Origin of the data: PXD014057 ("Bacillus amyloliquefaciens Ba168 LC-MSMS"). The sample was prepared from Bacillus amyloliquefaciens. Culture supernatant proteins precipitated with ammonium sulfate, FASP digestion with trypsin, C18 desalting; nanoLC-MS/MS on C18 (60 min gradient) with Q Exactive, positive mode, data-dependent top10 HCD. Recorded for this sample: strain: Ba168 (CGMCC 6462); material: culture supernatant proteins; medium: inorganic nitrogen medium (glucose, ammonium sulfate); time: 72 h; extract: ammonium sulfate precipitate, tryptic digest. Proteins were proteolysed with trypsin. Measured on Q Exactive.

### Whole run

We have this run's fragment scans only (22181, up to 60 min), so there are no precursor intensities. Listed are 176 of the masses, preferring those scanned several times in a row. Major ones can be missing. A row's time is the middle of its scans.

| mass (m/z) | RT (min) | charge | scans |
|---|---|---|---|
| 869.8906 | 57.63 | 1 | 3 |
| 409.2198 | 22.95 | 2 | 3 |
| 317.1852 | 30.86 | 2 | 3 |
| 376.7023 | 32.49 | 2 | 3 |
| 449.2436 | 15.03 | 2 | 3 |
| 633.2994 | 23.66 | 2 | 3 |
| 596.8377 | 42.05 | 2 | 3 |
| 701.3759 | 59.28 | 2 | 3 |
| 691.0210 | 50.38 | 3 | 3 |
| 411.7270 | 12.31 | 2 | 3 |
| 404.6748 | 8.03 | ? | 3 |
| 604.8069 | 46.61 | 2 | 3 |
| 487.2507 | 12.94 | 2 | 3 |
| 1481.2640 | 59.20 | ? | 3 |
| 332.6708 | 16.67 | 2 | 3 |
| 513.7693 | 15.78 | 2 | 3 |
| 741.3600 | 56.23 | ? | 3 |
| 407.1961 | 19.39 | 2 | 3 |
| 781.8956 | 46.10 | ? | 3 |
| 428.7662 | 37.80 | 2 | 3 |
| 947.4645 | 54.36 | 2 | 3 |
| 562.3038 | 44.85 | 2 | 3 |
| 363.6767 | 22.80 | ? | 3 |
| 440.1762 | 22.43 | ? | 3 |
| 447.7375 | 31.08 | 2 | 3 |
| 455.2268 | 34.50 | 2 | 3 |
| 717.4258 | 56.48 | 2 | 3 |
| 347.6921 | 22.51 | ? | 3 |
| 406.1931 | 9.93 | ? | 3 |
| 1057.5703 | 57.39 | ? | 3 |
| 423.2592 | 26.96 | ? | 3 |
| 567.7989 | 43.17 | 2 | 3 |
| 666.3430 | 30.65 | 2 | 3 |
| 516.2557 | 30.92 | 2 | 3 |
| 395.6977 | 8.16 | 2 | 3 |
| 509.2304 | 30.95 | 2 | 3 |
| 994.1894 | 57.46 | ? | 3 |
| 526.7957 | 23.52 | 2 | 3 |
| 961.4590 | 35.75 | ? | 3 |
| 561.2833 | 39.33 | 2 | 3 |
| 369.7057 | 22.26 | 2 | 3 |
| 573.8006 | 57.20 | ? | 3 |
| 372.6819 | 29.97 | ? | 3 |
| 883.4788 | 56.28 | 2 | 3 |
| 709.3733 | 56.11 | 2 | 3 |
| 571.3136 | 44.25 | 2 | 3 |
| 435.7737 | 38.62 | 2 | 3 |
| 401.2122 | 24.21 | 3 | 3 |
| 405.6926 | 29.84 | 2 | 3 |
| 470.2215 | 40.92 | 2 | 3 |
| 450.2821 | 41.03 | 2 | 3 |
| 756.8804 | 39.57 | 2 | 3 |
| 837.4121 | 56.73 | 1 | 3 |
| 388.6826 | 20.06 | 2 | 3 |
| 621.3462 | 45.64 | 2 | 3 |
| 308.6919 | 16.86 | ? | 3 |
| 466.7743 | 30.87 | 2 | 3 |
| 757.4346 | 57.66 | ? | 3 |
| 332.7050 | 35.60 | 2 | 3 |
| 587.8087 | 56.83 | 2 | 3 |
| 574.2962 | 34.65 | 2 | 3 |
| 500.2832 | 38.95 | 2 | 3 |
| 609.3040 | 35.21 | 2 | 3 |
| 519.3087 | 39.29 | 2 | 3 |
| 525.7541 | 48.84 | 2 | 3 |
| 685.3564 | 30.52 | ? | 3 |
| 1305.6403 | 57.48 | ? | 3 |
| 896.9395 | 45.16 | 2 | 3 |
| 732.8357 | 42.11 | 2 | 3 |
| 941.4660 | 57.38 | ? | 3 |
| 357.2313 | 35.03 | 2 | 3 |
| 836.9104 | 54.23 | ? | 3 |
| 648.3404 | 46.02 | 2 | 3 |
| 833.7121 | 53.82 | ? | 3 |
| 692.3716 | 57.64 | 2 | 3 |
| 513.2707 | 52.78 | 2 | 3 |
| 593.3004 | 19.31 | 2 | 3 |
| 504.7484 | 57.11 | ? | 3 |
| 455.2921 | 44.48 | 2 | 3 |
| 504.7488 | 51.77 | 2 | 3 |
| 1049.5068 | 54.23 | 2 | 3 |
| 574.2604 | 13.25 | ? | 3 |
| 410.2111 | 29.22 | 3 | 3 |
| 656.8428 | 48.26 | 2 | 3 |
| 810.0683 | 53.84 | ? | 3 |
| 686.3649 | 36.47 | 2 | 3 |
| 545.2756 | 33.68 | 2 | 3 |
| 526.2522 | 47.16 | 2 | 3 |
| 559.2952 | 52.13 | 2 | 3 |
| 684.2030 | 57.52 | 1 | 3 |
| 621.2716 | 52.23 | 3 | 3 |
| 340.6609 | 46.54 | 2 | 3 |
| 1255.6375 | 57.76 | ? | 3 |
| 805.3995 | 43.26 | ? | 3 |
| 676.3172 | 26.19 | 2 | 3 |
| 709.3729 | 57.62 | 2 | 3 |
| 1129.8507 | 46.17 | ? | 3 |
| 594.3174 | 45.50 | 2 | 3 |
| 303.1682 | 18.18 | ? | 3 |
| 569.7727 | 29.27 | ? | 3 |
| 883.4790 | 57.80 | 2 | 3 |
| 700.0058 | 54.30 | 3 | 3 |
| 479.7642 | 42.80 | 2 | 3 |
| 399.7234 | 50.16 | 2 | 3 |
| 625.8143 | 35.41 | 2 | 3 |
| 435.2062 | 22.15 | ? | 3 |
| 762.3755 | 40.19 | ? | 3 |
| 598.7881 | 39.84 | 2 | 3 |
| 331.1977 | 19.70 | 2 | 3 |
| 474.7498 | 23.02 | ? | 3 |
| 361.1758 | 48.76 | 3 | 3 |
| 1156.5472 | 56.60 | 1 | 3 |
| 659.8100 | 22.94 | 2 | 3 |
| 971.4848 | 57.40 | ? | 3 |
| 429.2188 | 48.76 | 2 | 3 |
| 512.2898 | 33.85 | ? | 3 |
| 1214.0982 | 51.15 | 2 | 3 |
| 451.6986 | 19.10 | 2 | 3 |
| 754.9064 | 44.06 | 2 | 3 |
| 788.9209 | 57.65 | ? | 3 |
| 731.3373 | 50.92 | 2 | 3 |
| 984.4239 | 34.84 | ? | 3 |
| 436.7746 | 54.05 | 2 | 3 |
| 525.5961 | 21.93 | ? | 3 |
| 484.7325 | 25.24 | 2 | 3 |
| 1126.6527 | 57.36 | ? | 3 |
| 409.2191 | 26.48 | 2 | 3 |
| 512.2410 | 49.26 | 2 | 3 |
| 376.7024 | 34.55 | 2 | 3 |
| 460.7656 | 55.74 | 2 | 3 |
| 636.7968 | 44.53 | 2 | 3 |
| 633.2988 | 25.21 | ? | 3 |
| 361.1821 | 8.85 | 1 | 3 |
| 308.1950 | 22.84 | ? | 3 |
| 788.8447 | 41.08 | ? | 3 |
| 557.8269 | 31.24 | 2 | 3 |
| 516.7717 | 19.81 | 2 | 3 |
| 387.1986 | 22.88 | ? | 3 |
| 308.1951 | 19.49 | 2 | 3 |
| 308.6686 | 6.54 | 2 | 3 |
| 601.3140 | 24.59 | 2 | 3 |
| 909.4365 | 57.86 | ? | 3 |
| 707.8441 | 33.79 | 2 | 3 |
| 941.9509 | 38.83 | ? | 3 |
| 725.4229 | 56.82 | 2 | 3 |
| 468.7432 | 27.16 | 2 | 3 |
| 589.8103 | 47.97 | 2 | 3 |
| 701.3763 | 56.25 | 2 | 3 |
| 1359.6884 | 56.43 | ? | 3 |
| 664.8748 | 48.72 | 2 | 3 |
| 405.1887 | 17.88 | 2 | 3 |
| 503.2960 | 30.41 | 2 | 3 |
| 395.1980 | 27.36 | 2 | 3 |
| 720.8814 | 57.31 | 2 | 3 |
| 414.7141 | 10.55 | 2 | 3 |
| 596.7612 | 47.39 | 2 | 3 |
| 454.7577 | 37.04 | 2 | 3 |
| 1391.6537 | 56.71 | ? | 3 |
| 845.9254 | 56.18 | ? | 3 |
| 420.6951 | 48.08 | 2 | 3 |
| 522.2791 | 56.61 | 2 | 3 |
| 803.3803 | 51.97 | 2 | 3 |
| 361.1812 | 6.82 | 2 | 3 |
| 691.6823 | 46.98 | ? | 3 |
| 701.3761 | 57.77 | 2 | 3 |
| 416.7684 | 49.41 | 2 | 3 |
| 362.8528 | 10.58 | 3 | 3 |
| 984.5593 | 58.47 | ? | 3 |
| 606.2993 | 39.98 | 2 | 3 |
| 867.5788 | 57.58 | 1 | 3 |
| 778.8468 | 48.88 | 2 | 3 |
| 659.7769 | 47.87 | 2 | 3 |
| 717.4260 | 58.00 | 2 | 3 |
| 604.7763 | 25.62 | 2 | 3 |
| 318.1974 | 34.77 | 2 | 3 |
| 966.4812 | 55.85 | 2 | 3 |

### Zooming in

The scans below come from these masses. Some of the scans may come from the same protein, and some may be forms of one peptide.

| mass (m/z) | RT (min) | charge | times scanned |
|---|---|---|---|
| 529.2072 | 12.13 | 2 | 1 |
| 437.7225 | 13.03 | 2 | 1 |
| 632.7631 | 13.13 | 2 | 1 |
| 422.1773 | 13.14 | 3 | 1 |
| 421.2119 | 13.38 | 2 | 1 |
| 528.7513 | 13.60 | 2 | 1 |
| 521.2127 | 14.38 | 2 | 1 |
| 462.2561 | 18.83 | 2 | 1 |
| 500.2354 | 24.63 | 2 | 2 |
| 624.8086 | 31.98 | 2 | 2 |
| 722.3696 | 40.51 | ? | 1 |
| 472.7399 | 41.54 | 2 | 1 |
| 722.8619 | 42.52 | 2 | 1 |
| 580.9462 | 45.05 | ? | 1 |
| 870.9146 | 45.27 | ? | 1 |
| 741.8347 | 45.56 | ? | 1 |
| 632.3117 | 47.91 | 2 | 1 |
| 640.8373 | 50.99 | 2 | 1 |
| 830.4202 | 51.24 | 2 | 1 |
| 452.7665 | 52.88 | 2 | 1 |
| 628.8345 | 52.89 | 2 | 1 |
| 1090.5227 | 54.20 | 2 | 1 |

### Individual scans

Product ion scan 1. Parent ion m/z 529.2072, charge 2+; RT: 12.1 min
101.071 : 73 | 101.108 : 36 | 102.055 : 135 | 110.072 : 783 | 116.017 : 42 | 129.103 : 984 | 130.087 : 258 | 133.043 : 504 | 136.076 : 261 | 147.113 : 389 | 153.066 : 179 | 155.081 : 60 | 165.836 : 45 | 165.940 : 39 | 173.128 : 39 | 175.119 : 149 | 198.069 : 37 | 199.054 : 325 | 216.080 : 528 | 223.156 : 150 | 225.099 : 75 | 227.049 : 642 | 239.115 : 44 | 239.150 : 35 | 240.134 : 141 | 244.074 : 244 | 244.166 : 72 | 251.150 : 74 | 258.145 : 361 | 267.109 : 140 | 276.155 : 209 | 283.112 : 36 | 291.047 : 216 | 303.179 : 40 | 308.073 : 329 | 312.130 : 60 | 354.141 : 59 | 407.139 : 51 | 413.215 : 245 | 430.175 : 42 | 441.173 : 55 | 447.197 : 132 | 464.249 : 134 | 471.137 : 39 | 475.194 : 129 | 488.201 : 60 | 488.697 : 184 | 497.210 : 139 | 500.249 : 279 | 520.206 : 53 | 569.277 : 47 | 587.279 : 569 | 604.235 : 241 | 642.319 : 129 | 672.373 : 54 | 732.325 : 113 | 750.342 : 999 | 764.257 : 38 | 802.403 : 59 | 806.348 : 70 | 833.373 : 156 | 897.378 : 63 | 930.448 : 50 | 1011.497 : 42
Explained peaks: 147.113 -> y1; 276.155 -> y2; 413.215 -> y3; 500.249 -> y4; 587.279 -> y5; 750.342 -> y6; 897.378 -> y7; 308.073 -> b2; 471.137 -> b3; 129.103 -> y1-H2O; 130.087 -> y1-NH3; 258.145 -> y2-H2O; 732.325 -> y6-H2O; 244.074 -> b2-CH4SO; 407.139 -> b3-CH4SO; 764.257 -> b6-H2O; 133.043 -> a1; 497.210 -> p-CH4SO++; 520.206 -> p-H2O++; 225.099 -> SH internal; 239.115 -> HE-CO internal; 267.109 -> HE internal; 312.130 -> SSH internal; 354.141 -> SHE internal; 441.173 -> SSHE internal; 475.194 -> YSSH internal; 101.108 -> imm. K; 102.055 -> imm. E; 110.072 -> imm. H; 136.076 -> imm. Y
Candidate: C[Carbamidomethyl]M[Oxidation]YSSHEK
P(correct): 0.99
From: NADPH dehydrogenase (namA, A0AAP3YCL0)

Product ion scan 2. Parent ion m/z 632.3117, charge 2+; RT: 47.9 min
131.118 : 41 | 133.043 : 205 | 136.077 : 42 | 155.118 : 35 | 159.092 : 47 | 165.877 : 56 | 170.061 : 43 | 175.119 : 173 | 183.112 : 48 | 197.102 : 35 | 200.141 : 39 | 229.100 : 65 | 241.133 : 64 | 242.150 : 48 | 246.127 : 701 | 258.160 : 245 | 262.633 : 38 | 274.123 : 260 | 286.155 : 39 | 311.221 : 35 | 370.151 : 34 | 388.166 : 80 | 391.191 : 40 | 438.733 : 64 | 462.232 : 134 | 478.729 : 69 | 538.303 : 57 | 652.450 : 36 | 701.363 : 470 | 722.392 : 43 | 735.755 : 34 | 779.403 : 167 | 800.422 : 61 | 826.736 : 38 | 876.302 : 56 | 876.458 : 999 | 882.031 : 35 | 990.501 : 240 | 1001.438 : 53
Explained peaks: 175.119 -> y1; 391.191 -> y3; 462.232 -> y4; 779.403 -> y7; 876.458 -> y8; 438.733 -> y8++; 990.501 -> y9; 274.123 -> b2; 388.166 -> b3; 370.151 -> b3-H2O; 133.043 -> a1; 246.127 -> a2
Candidate: C[Carbamidomethyl]LNPGFIATDR
P(correct): 0.99
From: SDR family oxidoreductase (PV946_06950, A0AAP3YD32)

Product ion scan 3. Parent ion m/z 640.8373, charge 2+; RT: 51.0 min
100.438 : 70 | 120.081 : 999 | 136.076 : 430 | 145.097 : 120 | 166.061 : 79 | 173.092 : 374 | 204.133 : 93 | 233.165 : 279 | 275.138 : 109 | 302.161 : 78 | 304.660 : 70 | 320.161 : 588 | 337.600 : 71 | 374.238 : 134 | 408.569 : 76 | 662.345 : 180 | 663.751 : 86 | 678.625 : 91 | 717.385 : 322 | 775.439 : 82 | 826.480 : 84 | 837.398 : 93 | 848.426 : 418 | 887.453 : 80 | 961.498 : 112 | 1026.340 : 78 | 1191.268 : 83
Explained peaks: 204.133 -> y2; 374.238 -> y4; 717.385 -> y8; 848.426 -> y9; 173.092 -> b2; 320.161 -> b3; 145.097 -> a2; 120.081 -> imm. F
Candidate: TAFIMGASQGIGK
P(correct): 0.99
From: SDR family oxidoreductase (PV946_06950, A0AAP3YD32)

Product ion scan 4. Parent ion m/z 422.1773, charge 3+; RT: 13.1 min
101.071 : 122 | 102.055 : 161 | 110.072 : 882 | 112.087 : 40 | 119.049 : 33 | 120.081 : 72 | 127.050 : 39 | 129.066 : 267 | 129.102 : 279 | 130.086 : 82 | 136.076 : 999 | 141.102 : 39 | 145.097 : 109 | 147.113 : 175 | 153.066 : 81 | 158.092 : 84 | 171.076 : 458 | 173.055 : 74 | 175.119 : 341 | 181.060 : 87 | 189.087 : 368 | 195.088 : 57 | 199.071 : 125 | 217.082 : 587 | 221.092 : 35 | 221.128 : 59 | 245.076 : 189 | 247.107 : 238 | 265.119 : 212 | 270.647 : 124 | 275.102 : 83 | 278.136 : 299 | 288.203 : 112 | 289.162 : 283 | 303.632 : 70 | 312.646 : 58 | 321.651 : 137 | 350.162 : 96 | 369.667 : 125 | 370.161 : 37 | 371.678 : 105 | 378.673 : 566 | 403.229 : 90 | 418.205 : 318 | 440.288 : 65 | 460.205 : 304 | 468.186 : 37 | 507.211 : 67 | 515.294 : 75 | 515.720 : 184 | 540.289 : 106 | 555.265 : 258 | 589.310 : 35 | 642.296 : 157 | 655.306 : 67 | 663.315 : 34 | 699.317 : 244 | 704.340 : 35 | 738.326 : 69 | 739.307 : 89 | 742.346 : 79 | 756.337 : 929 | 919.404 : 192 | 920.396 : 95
Explained peaks: 175.119 -> y1; 289.162 -> y2; 418.205 -> y3; 555.265 -> y4; 278.136 -> y4++; 642.296 -> y5; 321.651 -> y5++; 699.317 -> y6; 350.162 -> y6++; 756.337 -> y7; 378.673 -> y7++; 919.404 -> y8; 460.205 -> y8++; 217.082 -> b2; 158.092 -> y1-NH3; 312.646 -> y5-H2O++; 738.326 -> y7-H2O; 739.307 -> y7-NH3; 369.667 -> y7-H2O++; 370.161 -> y7-NH3++; 515.720 -> y9-H2O++; 199.071 -> b2-H2O; 189.087 -> a2; 221.092 -> YG internal; 245.076 -> DE internal; 468.186 -> SHEN internal; 102.055 -> imm. E; 110.072 -> imm. H; 112.087 -> imm. R-NH3; 136.076 -> imm. Y
Candidate: TDEYGGSHENR
P(correct): 0.99
From: NADPH dehydrogenase (namA, A0AAP3YCL0)

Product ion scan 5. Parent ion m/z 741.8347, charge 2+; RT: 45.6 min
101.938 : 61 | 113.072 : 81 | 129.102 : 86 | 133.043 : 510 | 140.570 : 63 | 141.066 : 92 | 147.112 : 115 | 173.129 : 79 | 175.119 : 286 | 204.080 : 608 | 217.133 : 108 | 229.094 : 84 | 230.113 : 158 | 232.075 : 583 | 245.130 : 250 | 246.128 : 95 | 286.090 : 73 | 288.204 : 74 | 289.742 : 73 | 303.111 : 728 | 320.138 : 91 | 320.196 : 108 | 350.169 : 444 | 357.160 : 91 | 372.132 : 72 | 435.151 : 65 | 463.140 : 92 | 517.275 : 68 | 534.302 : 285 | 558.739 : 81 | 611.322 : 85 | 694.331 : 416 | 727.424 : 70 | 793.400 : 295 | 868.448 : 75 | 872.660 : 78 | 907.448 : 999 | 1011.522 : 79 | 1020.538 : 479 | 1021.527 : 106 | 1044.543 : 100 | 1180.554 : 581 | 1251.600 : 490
Explained peaks: 175.119 -> y1; 534.302 -> y4; 694.331 -> y5; 793.400 -> y6; 907.448 -> y7; 1020.538 -> y8; 1180.554 -> y9; 1251.600 -> y10; 232.075 -> b2; 303.111 -> b3; 463.140 -> b4; 517.275 -> y4-NH3; 133.043 -> a1; 204.080 -> a2; 357.160 -> VC[Carbamidomethyl]P internal
Candidate: C[Carbamidomethyl]AAC[Carbamidomethyl]INVC[Carbamidomethyl]PVYR
P(correct): 0.99
From: Lactate utilization protein B (lutB, A0AAP7NA41)

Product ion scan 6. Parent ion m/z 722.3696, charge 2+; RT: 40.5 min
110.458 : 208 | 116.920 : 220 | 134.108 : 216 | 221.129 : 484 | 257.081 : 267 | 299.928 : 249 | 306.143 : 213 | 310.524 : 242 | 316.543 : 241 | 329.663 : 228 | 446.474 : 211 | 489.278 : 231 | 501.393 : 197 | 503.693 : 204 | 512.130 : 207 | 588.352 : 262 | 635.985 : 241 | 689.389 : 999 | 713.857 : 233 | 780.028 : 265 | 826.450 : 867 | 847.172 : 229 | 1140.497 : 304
Explained peaks: 489.278 -> y4; 588.352 -> y5; 689.389 -> y6; 826.450 -> y7; 713.857 -> p-NH3++
Candidate: LADNGFHTVINSR
P(correct): 0.90
From: SDR family oxidoreductase (PV946_06950, A0AAP3YD32)

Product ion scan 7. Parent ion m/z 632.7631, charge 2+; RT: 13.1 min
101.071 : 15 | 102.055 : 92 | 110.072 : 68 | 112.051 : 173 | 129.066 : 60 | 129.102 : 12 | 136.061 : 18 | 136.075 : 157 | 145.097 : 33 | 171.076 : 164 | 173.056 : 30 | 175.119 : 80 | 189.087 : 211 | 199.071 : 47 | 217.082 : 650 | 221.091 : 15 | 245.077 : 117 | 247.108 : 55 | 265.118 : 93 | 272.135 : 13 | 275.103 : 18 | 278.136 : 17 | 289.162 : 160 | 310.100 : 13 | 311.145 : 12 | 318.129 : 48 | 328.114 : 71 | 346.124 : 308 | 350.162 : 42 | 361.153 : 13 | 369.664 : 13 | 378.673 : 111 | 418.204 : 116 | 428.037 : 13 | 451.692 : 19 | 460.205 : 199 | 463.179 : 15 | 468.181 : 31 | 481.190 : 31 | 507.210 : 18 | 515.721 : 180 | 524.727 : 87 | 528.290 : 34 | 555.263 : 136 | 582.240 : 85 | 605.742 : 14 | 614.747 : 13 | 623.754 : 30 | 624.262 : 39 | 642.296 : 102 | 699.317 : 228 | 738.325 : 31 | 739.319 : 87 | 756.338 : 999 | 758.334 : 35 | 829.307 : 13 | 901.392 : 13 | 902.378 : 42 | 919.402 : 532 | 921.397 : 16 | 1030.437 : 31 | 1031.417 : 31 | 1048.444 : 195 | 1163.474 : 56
Same neutral mass as scan 4, in a different charge state and at about the same time. Shared peaks include that scan's y4, y5, y6, y6++, y7, y7++, y8 and y8++.
Explained peaks: 175.119 -> y1; 289.162 -> y2; 418.204 -> y3; 555.263 -> y4; 642.296 -> y5; 699.317 -> y6; 350.162 -> y6++; 756.338 -> y7; 378.673 -> y7++; 919.402 -> y8; 460.205 -> y8++; 1048.444 -> y9; 524.727 -> y9++; 1163.474 -> y10; 582.240 -> y10++; 217.082 -> b2; 346.124 -> b3; 272.135 -> y2-NH3; 738.325 -> y7-H2O; 739.319 -> y7-NH3; 369.664 -> y7-H2O++; 901.392 -> y8-H2O; 902.378 -> y8-NH3; 451.692 -> y8-NH3++; 1030.437 -> y9-H2O; 1031.417 -> y9-NH3; 515.721 -> y9-H2O++; 199.071 -> b2-H2O; 328.114 -> b3-H2O; 829.307 -> b8-H2O; 189.087 -> a2; 318.129 -> a3; 623.754 -> p-H2O++; 221.091 -> YG internal; 245.077 -> DE internal; 468.181 -> SHEN internal; 102.055 -> imm. E; 110.072 -> imm. H; 136.075 -> imm. Y
Candidate: TDEYGGSHENR
P(correct): 0.99
From: NADPH dehydrogenase (namA, A0AAP3YCL0)

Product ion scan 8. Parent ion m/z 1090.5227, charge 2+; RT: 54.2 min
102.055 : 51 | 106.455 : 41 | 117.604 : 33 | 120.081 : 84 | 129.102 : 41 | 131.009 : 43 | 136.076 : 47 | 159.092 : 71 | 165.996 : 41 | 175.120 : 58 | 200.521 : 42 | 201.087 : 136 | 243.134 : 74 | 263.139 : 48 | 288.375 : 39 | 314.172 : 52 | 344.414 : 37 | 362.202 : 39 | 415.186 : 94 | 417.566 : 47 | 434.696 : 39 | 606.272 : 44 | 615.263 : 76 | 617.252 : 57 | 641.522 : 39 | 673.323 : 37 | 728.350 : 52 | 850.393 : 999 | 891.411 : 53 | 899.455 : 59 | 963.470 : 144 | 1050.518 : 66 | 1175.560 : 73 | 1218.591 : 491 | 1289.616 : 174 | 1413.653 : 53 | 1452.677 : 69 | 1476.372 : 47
Explained peaks: 362.202 -> y3; 606.272 -> y5; 850.393 -> y7; 963.470 -> y8; 1218.591 -> y11; 1289.616 -> y12; 1452.677 -> y13; 201.087 -> b2; 314.172 -> b3; 615.263 -> b6; 728.350 -> b7; 891.411 -> b8; 129.102 -> y1-H2O; 243.134 -> EL internal; 617.252 -> PFDEQ internal; 102.055 -> imm. E; 120.081 -> imm. F; 136.076 -> imm. Y
Candidate: AELEGDIYAPSAIPFDEQSK
P(correct): 0.99
From: NADPH dehydrogenase (namA, A0AAP3YCL0)

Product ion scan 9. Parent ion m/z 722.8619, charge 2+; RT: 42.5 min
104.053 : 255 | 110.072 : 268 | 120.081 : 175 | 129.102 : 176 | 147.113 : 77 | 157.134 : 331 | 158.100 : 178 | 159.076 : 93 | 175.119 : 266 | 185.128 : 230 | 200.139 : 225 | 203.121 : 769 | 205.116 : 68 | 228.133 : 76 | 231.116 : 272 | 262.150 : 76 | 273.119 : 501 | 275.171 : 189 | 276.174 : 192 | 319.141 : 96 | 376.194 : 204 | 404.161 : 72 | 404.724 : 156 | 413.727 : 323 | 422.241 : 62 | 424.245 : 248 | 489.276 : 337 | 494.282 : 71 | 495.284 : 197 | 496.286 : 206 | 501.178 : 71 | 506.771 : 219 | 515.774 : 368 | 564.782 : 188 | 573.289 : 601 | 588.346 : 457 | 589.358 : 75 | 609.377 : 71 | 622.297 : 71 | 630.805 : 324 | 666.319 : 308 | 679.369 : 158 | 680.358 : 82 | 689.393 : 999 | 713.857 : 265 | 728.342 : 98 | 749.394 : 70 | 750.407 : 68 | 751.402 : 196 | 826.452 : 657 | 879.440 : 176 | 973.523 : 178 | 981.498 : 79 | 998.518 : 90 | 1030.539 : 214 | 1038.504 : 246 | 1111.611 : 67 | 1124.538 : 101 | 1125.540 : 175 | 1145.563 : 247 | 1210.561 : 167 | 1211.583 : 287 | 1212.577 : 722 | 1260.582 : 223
Compared with scan 6, the neutral mass is about 0.98 Da heavier. Shared peaks include scan 6's y4, y5, y6 and y7.
Explained peaks: 175.119 -> y1; 262.150 -> y2; 376.194 -> y3; 489.276 -> y4; 588.346 -> y5; 689.393 -> y6; 826.452 -> y7; 413.727 -> y7++; 973.523 -> y8; 1030.539 -> y9; 515.774 -> y9++; 1145.563 -> y10; 573.289 -> y10++; 1260.582 -> y11; 630.805 -> y11++; 666.319 -> y12++; 185.128 -> b2; 404.724 -> y7-H2O++; 506.771 -> y9-H2O++; 564.782 -> y10-NH3++; 157.134 -> a2; 713.857 -> p-H2O++; 200.139 -> IN-CO internal; 228.133 -> IN internal; 110.072 -> imm. H; 120.081 -> imm. F
Candidate: LADN[Deamidated]GFHTVINSR
P(correct): 0.99
From: SDR family oxidoreductase (PV946_06950, A0AAP3YD32)

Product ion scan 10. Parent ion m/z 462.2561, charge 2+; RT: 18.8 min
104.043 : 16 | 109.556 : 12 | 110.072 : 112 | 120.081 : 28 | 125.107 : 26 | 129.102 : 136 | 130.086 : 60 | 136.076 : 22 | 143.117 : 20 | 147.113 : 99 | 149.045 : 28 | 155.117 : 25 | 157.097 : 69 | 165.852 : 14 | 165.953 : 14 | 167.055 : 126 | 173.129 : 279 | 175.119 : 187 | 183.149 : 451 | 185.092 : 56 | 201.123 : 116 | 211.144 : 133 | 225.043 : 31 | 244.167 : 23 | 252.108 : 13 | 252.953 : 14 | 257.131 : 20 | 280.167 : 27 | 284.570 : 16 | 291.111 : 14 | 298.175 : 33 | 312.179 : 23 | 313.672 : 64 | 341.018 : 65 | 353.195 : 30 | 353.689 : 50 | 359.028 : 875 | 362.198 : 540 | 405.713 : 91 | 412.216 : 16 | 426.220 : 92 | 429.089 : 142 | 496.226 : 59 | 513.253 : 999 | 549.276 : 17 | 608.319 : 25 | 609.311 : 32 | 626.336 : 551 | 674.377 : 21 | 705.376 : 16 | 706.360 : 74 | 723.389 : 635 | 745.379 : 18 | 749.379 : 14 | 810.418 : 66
Explained peaks: 175.119 -> y1; 312.179 -> y2; 426.220 -> y3; 513.253 -> y4; 257.131 -> y4++; 626.336 -> y5; 313.672 -> y5++; 723.389 -> y6; 362.198 -> y6++; 810.418 -> y7; 405.713 -> y7++; 201.123 -> b2; 298.175 -> b3; 496.226 -> y4-NH3; 609.311 -> y5-NH3; 705.376 -> y6-H2O; 706.360 -> y6-NH3; 353.195 -> y6-H2O++; 353.689 -> y6-NH3++; 280.167 -> b3-H2O; 173.129 -> a2; 157.097 -> SP-CO internal; 183.149 -> PL-CO internal; 185.092 -> SP internal; 211.144 -> PL internal; 252.108 -> NH internal; 412.216 -> PLSN internal; 549.276 -> PLSNH internal; 110.072 -> imm. H
Candidate: LSPLSNHR
P(correct): 0.99
From: NADPH dehydrogenase (namA, A0AAP3YCL0)

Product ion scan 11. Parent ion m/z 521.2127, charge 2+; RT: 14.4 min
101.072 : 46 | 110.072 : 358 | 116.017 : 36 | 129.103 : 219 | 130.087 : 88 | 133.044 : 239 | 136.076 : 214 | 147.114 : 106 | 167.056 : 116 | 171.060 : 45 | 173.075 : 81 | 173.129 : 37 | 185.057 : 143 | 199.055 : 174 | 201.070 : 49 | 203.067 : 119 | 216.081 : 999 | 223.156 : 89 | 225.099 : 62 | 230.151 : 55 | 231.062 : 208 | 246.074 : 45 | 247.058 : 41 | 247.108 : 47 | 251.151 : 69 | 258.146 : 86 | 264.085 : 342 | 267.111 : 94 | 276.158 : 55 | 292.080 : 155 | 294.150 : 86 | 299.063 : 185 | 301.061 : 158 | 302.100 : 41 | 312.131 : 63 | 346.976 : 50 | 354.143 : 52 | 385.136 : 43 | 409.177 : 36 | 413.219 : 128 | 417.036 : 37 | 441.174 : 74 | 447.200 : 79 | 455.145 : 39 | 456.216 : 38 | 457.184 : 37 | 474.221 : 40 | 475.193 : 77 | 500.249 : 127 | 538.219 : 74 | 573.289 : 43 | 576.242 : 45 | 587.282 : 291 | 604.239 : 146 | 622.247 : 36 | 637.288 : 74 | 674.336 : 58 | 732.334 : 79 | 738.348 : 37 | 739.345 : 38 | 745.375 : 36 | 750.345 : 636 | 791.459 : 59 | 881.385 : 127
Compared with scan 1, the neutral mass is about 15.99 Da lighter. Recurring here: scan 1's y1, y2, y3, y4, y5 and y6. Shifted by that mass: that scan's b2 to 292.080, b3 to 455.145, y7 to 881.385.
Explained peaks: 147.114 -> y1; 276.158 -> y2; 413.219 -> y3; 500.249 -> y4; 587.282 -> y5; 750.345 -> y6; 881.385 -> y7; 292.080 -> b2; 455.145 -> b3; 129.103 -> y1-H2O; 130.087 -> y1-NH3; 258.146 -> y2-H2O; 732.334 -> y6-H2O; 133.044 -> a1; 264.085 -> a2; 225.099 -> SH internal; 267.111 -> HE internal; 312.131 -> SSH internal; 354.143 -> SHE internal; 441.174 -> SSHE internal; 475.193 -> YSSH internal; 110.072 -> imm. H; 136.076 -> imm. Y
Candidate: C[Carbamidomethyl]MYSSHEK
P(correct): 0.90
From: NADPH dehydrogenase (namA, A0AAP3YCL0)

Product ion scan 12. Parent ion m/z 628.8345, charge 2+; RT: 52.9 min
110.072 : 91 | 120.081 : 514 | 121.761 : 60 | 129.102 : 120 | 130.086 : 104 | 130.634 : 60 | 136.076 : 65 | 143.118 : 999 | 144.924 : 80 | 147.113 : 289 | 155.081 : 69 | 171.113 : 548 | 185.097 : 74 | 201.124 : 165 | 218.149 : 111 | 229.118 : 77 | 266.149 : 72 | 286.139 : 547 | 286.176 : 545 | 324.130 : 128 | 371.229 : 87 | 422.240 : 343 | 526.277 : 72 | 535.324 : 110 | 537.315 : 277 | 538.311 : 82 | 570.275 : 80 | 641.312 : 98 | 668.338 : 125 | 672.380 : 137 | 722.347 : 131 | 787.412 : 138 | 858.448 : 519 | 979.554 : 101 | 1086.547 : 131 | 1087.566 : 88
Explained peaks: 147.113 -> y1; 218.149 -> y2; 422.240 -> y4; 535.324 -> y5; 672.380 -> y6; 787.412 -> y7; 858.448 -> y8; 171.113 -> b2; 286.139 -> b3; 722.347 -> b7; 129.102 -> y1-H2O; 130.086 -> y1-NH3; 201.124 -> y2-NH3; 143.118 -> a2; 229.118 -> LD internal; 324.130 -> ADH internal; 110.072 -> imm. H; 120.081 -> imm. F
Candidate: GLDIADHIGFAK
P(correct): 0.99
From: NADPH dehydrogenase (namA, A0AAP3YCL0)

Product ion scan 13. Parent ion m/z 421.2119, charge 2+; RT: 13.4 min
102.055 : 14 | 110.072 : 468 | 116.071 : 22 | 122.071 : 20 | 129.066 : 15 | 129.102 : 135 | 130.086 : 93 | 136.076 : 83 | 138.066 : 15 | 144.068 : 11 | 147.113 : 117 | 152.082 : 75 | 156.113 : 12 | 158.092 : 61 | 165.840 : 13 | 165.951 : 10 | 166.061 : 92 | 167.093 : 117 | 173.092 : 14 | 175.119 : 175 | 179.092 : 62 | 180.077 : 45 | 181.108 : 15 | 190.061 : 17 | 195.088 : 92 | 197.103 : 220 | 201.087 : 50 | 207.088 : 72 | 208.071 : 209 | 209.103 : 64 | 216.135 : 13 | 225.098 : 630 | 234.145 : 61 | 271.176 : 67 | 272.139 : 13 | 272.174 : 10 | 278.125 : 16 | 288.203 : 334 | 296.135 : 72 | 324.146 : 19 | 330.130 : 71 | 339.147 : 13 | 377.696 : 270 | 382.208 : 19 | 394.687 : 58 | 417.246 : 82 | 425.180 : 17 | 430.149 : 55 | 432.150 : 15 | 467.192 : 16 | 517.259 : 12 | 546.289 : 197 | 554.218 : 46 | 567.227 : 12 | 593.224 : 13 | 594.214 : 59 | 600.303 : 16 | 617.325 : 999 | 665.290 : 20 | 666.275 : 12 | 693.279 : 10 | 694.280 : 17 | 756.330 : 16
Explained peaks: 175.119 -> y1; 288.203 -> y2; 417.246 -> y3; 546.289 -> y4; 617.325 -> y5; 377.696 -> y6++; 225.098 -> b2; 296.135 -> b3; 425.180 -> b4; 554.218 -> b5; 158.092 -> y1-NH3; 271.176 -> y2-NH3; 600.303 -> y5-NH3; 207.088 -> b2-H2O; 278.125 -> b3-H2O; 197.103 -> a2; 173.092 -> AE-CO internal; 181.108 -> HA-CO internal; 201.087 -> AE internal; 209.103 -> HA internal; 330.130 -> AEE internal; 467.192 -> HAEE internal; 102.055 -> imm. E; 110.072 -> imm. H
Candidate: SHAEEIR
P(correct): 0.99
From: Lactate utilization protein B (lutB, A0AAP7NA41)

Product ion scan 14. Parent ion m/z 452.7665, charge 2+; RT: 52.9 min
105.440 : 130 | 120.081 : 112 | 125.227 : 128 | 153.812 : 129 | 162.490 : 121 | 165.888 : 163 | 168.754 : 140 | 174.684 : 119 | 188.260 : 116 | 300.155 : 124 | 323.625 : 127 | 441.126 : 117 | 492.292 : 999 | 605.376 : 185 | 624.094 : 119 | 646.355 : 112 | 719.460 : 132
Explained peaks: 492.292 -> y4; 605.376 -> y5; 300.155 -> b3; 120.081 -> imm. F
Candidate: ADLIFVAR
P(correct): 0.90
From: NADPH dehydrogenase (namA, A0AAP3YCL0)

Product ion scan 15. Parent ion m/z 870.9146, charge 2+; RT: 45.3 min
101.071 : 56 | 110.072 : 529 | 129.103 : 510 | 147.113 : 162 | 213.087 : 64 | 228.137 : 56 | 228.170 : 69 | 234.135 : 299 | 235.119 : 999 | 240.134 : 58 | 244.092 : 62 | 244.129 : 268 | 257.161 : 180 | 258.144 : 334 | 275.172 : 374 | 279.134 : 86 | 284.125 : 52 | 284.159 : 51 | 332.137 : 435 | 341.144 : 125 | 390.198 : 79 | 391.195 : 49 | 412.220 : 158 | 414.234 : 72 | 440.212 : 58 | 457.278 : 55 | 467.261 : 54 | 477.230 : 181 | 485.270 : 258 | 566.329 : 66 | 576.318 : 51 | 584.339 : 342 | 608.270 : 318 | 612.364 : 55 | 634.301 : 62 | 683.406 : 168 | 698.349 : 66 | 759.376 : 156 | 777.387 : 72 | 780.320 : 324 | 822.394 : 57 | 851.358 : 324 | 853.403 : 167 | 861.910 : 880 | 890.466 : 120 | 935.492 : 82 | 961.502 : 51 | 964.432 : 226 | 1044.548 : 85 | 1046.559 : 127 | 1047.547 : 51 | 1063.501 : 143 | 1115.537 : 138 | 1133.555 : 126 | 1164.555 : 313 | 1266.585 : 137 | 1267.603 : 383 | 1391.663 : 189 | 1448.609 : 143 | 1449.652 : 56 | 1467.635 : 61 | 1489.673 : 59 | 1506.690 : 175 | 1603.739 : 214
Explained peaks: 147.113 -> y1; 275.172 -> y2; 390.198 -> y3; 477.230 -> y4; 608.270 -> y5; 780.320 -> y7; 851.358 -> y8; 964.432 -> y9; 1063.501 -> y10; 1164.555 -> y11; 1391.663 -> y14; 1506.690 -> y15; 1603.739 -> y16; 235.119 -> b2; 777.387 -> b8; 890.466 -> b9; 961.502 -> b10; 1133.555 -> b12; 129.103 -> y1-H2O; 257.161 -> y2-H2O; 258.144 -> y2-NH3; 1489.673 -> y15-NH3; 332.137 -> b3-H2O; 759.376 -> b8-H2O; 1115.537 -> b12-H2O; 861.910 -> p-H2O++; 213.087 -> PD internal; 244.092 -> DQ internal; 284.125 -> PDA internal; 341.144 -> PDAG internal; 440.212 -> PDAGV internal; 101.071 -> imm. Q; 110.072 -> imm. H
Candidate: HPDAGVTVLAGDMSDQK
P(correct): 0.99
From: SDR family oxidoreductase (PV946_06950, A0AAP3YD32)

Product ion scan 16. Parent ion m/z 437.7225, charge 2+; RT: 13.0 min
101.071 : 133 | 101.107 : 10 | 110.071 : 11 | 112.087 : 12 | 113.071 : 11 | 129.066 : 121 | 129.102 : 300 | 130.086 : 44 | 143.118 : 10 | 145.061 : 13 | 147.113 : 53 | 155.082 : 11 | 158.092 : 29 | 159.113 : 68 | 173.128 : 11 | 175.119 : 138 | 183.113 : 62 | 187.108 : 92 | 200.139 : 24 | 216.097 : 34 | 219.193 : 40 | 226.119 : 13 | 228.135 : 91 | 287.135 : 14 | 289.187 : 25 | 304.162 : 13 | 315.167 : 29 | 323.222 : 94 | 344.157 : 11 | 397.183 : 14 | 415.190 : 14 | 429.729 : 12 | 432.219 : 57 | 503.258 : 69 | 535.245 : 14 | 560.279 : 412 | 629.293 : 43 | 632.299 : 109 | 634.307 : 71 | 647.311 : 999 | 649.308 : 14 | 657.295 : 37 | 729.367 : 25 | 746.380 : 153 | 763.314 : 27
Explained peaks: 175.119 -> y1; 304.162 -> y2; 432.219 -> y3; 503.258 -> y4; 560.279 -> y5; 647.311 -> y6; 746.380 -> y7; 129.066 -> b2; 228.135 -> b3; 315.167 -> b4; 158.092 -> y1-NH3; 287.135 -> y2-NH3; 415.190 -> y3-NH3; 101.071 -> a2; 200.139 -> a3; 145.061 -> SG internal; 159.113 -> VS-CO internal; 187.108 -> VS internal; 216.097 -> SGA internal; 344.157 -> SGAQ internal; 112.087 -> imm. R-NH3
Candidate: GAVSGAQER
P(correct): 0.99
From: Lactate utilization protein B (lutB, A0AAP7NA41)

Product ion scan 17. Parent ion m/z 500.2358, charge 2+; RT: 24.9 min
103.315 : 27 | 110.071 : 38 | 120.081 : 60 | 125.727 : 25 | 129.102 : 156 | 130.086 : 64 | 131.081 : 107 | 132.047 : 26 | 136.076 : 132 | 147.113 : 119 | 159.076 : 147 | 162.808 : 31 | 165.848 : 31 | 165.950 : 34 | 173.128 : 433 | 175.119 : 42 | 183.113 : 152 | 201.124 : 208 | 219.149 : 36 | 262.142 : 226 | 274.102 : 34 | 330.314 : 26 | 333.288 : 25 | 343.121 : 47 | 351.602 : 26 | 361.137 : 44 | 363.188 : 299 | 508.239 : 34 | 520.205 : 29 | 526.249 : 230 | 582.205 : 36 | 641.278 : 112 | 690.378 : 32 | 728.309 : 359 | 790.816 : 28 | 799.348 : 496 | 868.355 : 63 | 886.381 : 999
Explained peaks: 147.113 -> y1; 262.142 -> y2; 363.188 -> y3; 526.249 -> y4; 641.278 -> y5; 728.309 -> y6; 799.348 -> y7; 886.381 -> y8; 201.124 -> b2; 129.102 -> y1-H2O; 130.086 -> y1-NH3; 508.239 -> y4-H2O; 183.113 -> b2-H2O; 173.128 -> a2; 131.081 -> SA-CO internal; 159.076 -> SA internal; 274.102 -> ASD internal; 361.137 -> SASD internal; 136.076 -> imm. Y
Candidate: ISASDYTDK
P(correct): 0.99
From: NADPH dehydrogenase (namA, A0AAP3YCL0)

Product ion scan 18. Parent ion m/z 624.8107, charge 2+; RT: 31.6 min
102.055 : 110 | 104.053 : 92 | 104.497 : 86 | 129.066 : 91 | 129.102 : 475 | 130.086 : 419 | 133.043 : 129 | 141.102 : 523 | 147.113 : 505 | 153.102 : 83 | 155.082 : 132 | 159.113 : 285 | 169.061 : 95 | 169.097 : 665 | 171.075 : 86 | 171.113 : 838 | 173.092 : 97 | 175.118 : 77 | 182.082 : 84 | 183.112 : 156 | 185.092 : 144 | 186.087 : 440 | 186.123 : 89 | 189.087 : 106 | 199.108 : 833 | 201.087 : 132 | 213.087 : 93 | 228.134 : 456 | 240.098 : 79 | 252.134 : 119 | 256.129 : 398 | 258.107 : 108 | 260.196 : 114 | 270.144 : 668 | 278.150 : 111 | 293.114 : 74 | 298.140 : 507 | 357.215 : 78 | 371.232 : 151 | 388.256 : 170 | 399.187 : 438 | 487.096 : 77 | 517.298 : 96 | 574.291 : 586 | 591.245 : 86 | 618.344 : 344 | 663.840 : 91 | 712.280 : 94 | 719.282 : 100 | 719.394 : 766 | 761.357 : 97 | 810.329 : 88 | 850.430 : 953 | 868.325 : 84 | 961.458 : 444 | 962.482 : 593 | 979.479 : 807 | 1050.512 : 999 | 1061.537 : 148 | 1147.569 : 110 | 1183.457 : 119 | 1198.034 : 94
Explained peaks: 147.113 -> y1; 260.196 -> y2; 388.256 -> y3; 517.298 -> y4; 618.344 -> y5; 719.394 -> y6; 850.430 -> y7; 979.479 -> y8; 1050.512 -> y9; 1147.569 -> y10; 574.291 -> y10++; 199.108 -> b2; 270.144 -> b3; 399.187 -> b4; 129.102 -> y1-H2O; 130.086 -> y1-NH3; 371.232 -> y3-NH3; 961.458 -> y8-H2O; 252.134 -> b3-H2O; 171.113 -> a2; 141.102 -> PA-CO internal; 169.097 -> PA internal; 173.092 -> AE-CO internal; 201.087 -> AE internal; 240.098 -> EQ-H2O internal; 258.107 -> EQ internal; 298.140 -> PAE internal; 102.055 -> imm. E; 104.053 -> imm. M
Candidate: TPAEMTTEQIK
P(correct): 0.99
From: NADPH dehydrogenase (namA, A0AAP3YCL0)

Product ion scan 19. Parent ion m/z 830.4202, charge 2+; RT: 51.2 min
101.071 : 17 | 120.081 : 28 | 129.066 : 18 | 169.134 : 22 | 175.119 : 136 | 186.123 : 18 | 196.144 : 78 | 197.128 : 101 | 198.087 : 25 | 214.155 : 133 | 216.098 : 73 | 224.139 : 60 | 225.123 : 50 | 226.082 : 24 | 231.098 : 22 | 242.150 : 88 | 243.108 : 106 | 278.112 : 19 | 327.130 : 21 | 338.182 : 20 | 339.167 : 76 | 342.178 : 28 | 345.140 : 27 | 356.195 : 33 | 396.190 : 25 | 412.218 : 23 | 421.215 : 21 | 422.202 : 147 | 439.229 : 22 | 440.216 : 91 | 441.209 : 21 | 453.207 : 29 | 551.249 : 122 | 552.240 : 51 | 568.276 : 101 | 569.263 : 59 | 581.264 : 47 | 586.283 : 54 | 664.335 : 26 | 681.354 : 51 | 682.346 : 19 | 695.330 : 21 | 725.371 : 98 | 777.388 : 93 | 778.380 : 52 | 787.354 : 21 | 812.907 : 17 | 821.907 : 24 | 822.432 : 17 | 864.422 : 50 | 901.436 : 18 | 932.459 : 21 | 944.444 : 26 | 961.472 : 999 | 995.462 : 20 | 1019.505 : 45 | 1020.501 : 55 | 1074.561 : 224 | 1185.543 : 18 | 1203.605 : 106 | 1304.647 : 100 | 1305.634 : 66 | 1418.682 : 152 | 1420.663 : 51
Explained peaks: 175.119 -> y1; 453.207 -> y3; 581.264 -> y4; 777.388 -> y6; 864.422 -> y7; 961.472 -> y8; 1074.561 -> y9; 1203.605 -> y10; 1304.647 -> y11; 1418.682 -> y12; 242.150 -> b2; 356.195 -> b3; 586.283 -> b5; 944.444 -> y8-NH3; 224.139 -> b2-H2O; 225.123 -> b2-NH3; 338.182 -> b3-H2O; 339.167 -> b3-NH3; 439.229 -> b4-H2O; 440.216 -> b4-NH3; 568.276 -> b5-H2O; 569.263 -> b5-NH3; 681.354 -> b6-H2O; 682.346 -> b6-NH3; 101.071 -> a1; 214.155 -> a2; 821.907 -> p-NH3++; 169.134 -> PV-CO internal; 197.128 -> PV internal; 198.087 -> NT-H2O internal; 216.098 -> NT internal; 231.098 -> TE internal; 327.130 -> NTE-H2O internal; 345.140 -> NTE internal; 412.218 -> SPVQ internal
Candidate: QLNTEIPSPVQYDR
P(correct): 0.99
From: NADPH dehydrogenase (namA, A0AAP3YCL0)

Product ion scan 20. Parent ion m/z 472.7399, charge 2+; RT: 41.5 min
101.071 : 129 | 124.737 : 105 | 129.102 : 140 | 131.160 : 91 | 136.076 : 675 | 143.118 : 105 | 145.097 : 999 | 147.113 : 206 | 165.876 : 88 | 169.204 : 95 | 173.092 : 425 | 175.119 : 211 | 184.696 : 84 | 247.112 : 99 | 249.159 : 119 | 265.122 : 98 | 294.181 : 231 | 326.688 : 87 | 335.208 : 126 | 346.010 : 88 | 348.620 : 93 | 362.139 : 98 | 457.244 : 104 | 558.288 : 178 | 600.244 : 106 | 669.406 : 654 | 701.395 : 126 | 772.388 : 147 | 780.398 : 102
Explained peaks: 147.113 -> y1; 294.181 -> y2; 457.244 -> y3; 558.288 -> y4; 772.388 -> y6; 173.092 -> b2; 129.102 -> y1-H2O; 145.097 -> a2; 136.076 -> imm. Y
Candidate: TAVDTYFK
P(correct): 0.99
From: Pitrilysin family protein (PV946_13090, A0AAP3YFG1)

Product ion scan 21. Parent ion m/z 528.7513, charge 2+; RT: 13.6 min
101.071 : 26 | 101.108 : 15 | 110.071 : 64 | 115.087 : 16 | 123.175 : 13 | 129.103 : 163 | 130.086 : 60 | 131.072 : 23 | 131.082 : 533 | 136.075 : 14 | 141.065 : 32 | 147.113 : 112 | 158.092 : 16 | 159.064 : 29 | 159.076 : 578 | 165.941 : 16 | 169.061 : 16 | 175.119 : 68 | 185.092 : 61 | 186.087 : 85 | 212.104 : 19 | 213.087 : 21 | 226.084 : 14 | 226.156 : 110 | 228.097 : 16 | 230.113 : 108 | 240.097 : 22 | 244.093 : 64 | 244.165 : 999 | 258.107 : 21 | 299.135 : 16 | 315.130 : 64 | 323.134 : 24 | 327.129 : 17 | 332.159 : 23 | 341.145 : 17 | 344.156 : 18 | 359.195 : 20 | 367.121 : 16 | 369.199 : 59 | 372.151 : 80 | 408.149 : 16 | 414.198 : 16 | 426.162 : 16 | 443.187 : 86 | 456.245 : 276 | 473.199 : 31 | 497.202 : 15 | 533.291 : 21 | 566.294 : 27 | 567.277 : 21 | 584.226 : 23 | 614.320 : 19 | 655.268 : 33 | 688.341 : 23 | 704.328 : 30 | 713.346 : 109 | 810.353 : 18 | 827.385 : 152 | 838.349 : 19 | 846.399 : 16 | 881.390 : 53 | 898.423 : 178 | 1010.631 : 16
Explained peaks: 147.113 -> y1; 244.165 -> y2; 359.195 -> y3; 456.245 -> y4; 713.346 -> y6; 827.385 -> y7; 414.198 -> y7++; 898.423 -> y8; 159.076 -> b2; 230.113 -> b3; 344.156 -> b4; 473.199 -> b5; 129.103 -> y1-H2O; 130.086 -> y1-NH3; 226.156 -> y2-H2O; 566.294 -> y5-H2O; 567.277 -> y5-NH3; 141.065 -> b2-H2O; 212.104 -> b3-H2O; 327.129 -> b4-NH3; 584.226 -> b6-NH3; 131.082 -> a2; 158.092 -> AN-CO internal; 185.092 -> PD-CO internal; 186.087 -> AN internal; 213.087 -> PD internal; 226.084 -> NE-H2O internal; 240.097 -> EQ-H2O internal; 244.093 -> NE internal; 258.107 -> EQ internal; 315.130 -> ANE internal; 341.145 -> QPD internal; 372.151 -> NEQ internal; 443.187 -> ANEQ internal; 101.071 -> imm. Q; 101.108 -> imm. K
Candidate: SAANEQPDPK
P(correct): 0.99
From: Pitrilysin family protein (PV946_13090, A0AAP3YFG1)

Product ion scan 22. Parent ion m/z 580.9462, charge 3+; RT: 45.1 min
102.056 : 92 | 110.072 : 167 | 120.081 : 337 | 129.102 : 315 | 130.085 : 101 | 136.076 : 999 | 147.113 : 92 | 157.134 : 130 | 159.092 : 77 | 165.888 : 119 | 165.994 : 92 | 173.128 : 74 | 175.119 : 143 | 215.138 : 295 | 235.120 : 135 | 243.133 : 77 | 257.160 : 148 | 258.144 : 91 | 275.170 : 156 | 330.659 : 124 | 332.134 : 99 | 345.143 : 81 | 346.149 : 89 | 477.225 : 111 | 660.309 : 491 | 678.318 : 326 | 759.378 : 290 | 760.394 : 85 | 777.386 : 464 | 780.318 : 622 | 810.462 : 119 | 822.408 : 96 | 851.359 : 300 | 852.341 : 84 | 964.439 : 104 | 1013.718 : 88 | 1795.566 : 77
The same neutral mass as scan 15, in a different charge state and at about the same time. The peaks in common include scan 15's b2, b8, y1, y2, y4, y7, y8 and y9.
Explained peaks: 147.113 -> y1; 275.170 -> y2; 477.225 -> y4; 780.318 -> y7; 851.359 -> y8; 964.439 -> y9; 235.120 -> b2; 678.318 -> b7; 777.386 -> b8; 129.102 -> y1-H2O; 130.085 -> y1-NH3; 257.160 -> y2-H2O; 258.144 -> y2-NH3; 332.134 -> b3-H2O; 660.309 -> b7-H2O; 330.659 -> b7-H2O++; 759.378 -> b8-H2O; 110.072 -> imm. H
Candidate: HPDAGVTVLAGDMSDQK
P(correct): 0.99
From: SDR family oxidoreductase (PV946_06950, A0AAP3YD32)

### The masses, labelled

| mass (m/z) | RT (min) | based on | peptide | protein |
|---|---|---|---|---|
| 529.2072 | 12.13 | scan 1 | C[Carbamidomethyl]M[Oxidation]YSSHEK | namA |
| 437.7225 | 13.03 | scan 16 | GAVSGAQER | lutB |
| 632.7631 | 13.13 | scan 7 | TDEYGGSHENR | namA |
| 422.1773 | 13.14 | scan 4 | TDEYGGSHENR | namA |
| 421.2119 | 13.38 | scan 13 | SHAEEIR | lutB |
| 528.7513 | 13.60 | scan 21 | SAANEQPDPK | Pitrilysin family protein (A0AAP3YFG1) |
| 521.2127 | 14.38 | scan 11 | C[Carbamidomethyl]MYSSHEK | namA |
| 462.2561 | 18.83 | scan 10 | LSPLSNHR | namA |
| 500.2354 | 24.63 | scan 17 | ISASDYTDK | namA |
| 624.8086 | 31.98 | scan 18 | TPAEMTTEQIK | namA |
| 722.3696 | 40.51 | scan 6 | LADNGFHTVINSR | SDR family oxidoreductase (A0AAP3YD32) |
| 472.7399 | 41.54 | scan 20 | TAVDTYFK | Pitrilysin family protein (A0AAP3YFG1) |
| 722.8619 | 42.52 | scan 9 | LADN[Deamidated]GFHTVINSR | SDR family oxidoreductase (A0AAP3YD32) |
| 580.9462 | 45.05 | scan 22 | HPDAGVTVLAGDMSDQK | SDR family oxidoreductase (A0AAP3YD32) |
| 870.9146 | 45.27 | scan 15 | HPDAGVTVLAGDMSDQK | SDR family oxidoreductase (A0AAP3YD32) |
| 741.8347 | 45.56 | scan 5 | C[Carbamidomethyl]AAC[Carbamidomethyl]INVC[Carbamidomethyl]PVYR | lutB |
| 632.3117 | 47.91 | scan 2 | C[Carbamidomethyl]LNPGFIATDR | SDR family oxidoreductase (A0AAP3YD32) |
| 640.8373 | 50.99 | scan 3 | TAFIMGASQGIGK | SDR family oxidoreductase (A0AAP3YD32) |
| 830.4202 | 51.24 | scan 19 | QLNTEIPSPVQYDR | namA |
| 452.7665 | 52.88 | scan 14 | ADLIFVAR | namA |
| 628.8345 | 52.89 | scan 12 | GLDIADHIGFAK | namA |
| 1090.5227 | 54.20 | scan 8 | AELEGDIYAPSAIPFDEQSK | namA |

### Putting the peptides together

- Scans 1, 4, 7, 8, 10, 11, 12, 14, 17, 18 and 19: 9 peptides of NADPH dehydrogenase (namA, A0AAP3YCL0). These scans cover residues 26-33, 110-140, 175-193, 216-236, 301-308 and 323-336 of its 338 residues.
- Scans 2, 3, 6, 9, 15 and 22: 4 peptides of SDR family oxidoreductase (PV946_06950, A0AAP3YD32). These scans cover residues 5-17, 23-35, 51-67 and 181-191 of its 259 residues.
- Scans 5, 13 and 16: 3 peptides of Lactate utilization protein B (lutB, A0AAP7NA41). These scans cover residues 25-33, 53-59 and 316-327 of its 476 residues.
- Scans 20 and 21: 2 peptides of Pitrilysin family protein (PV946_13090, A0AAP3YFG1). These scans cover residues 218-225 and 237-246 of its 426 residues.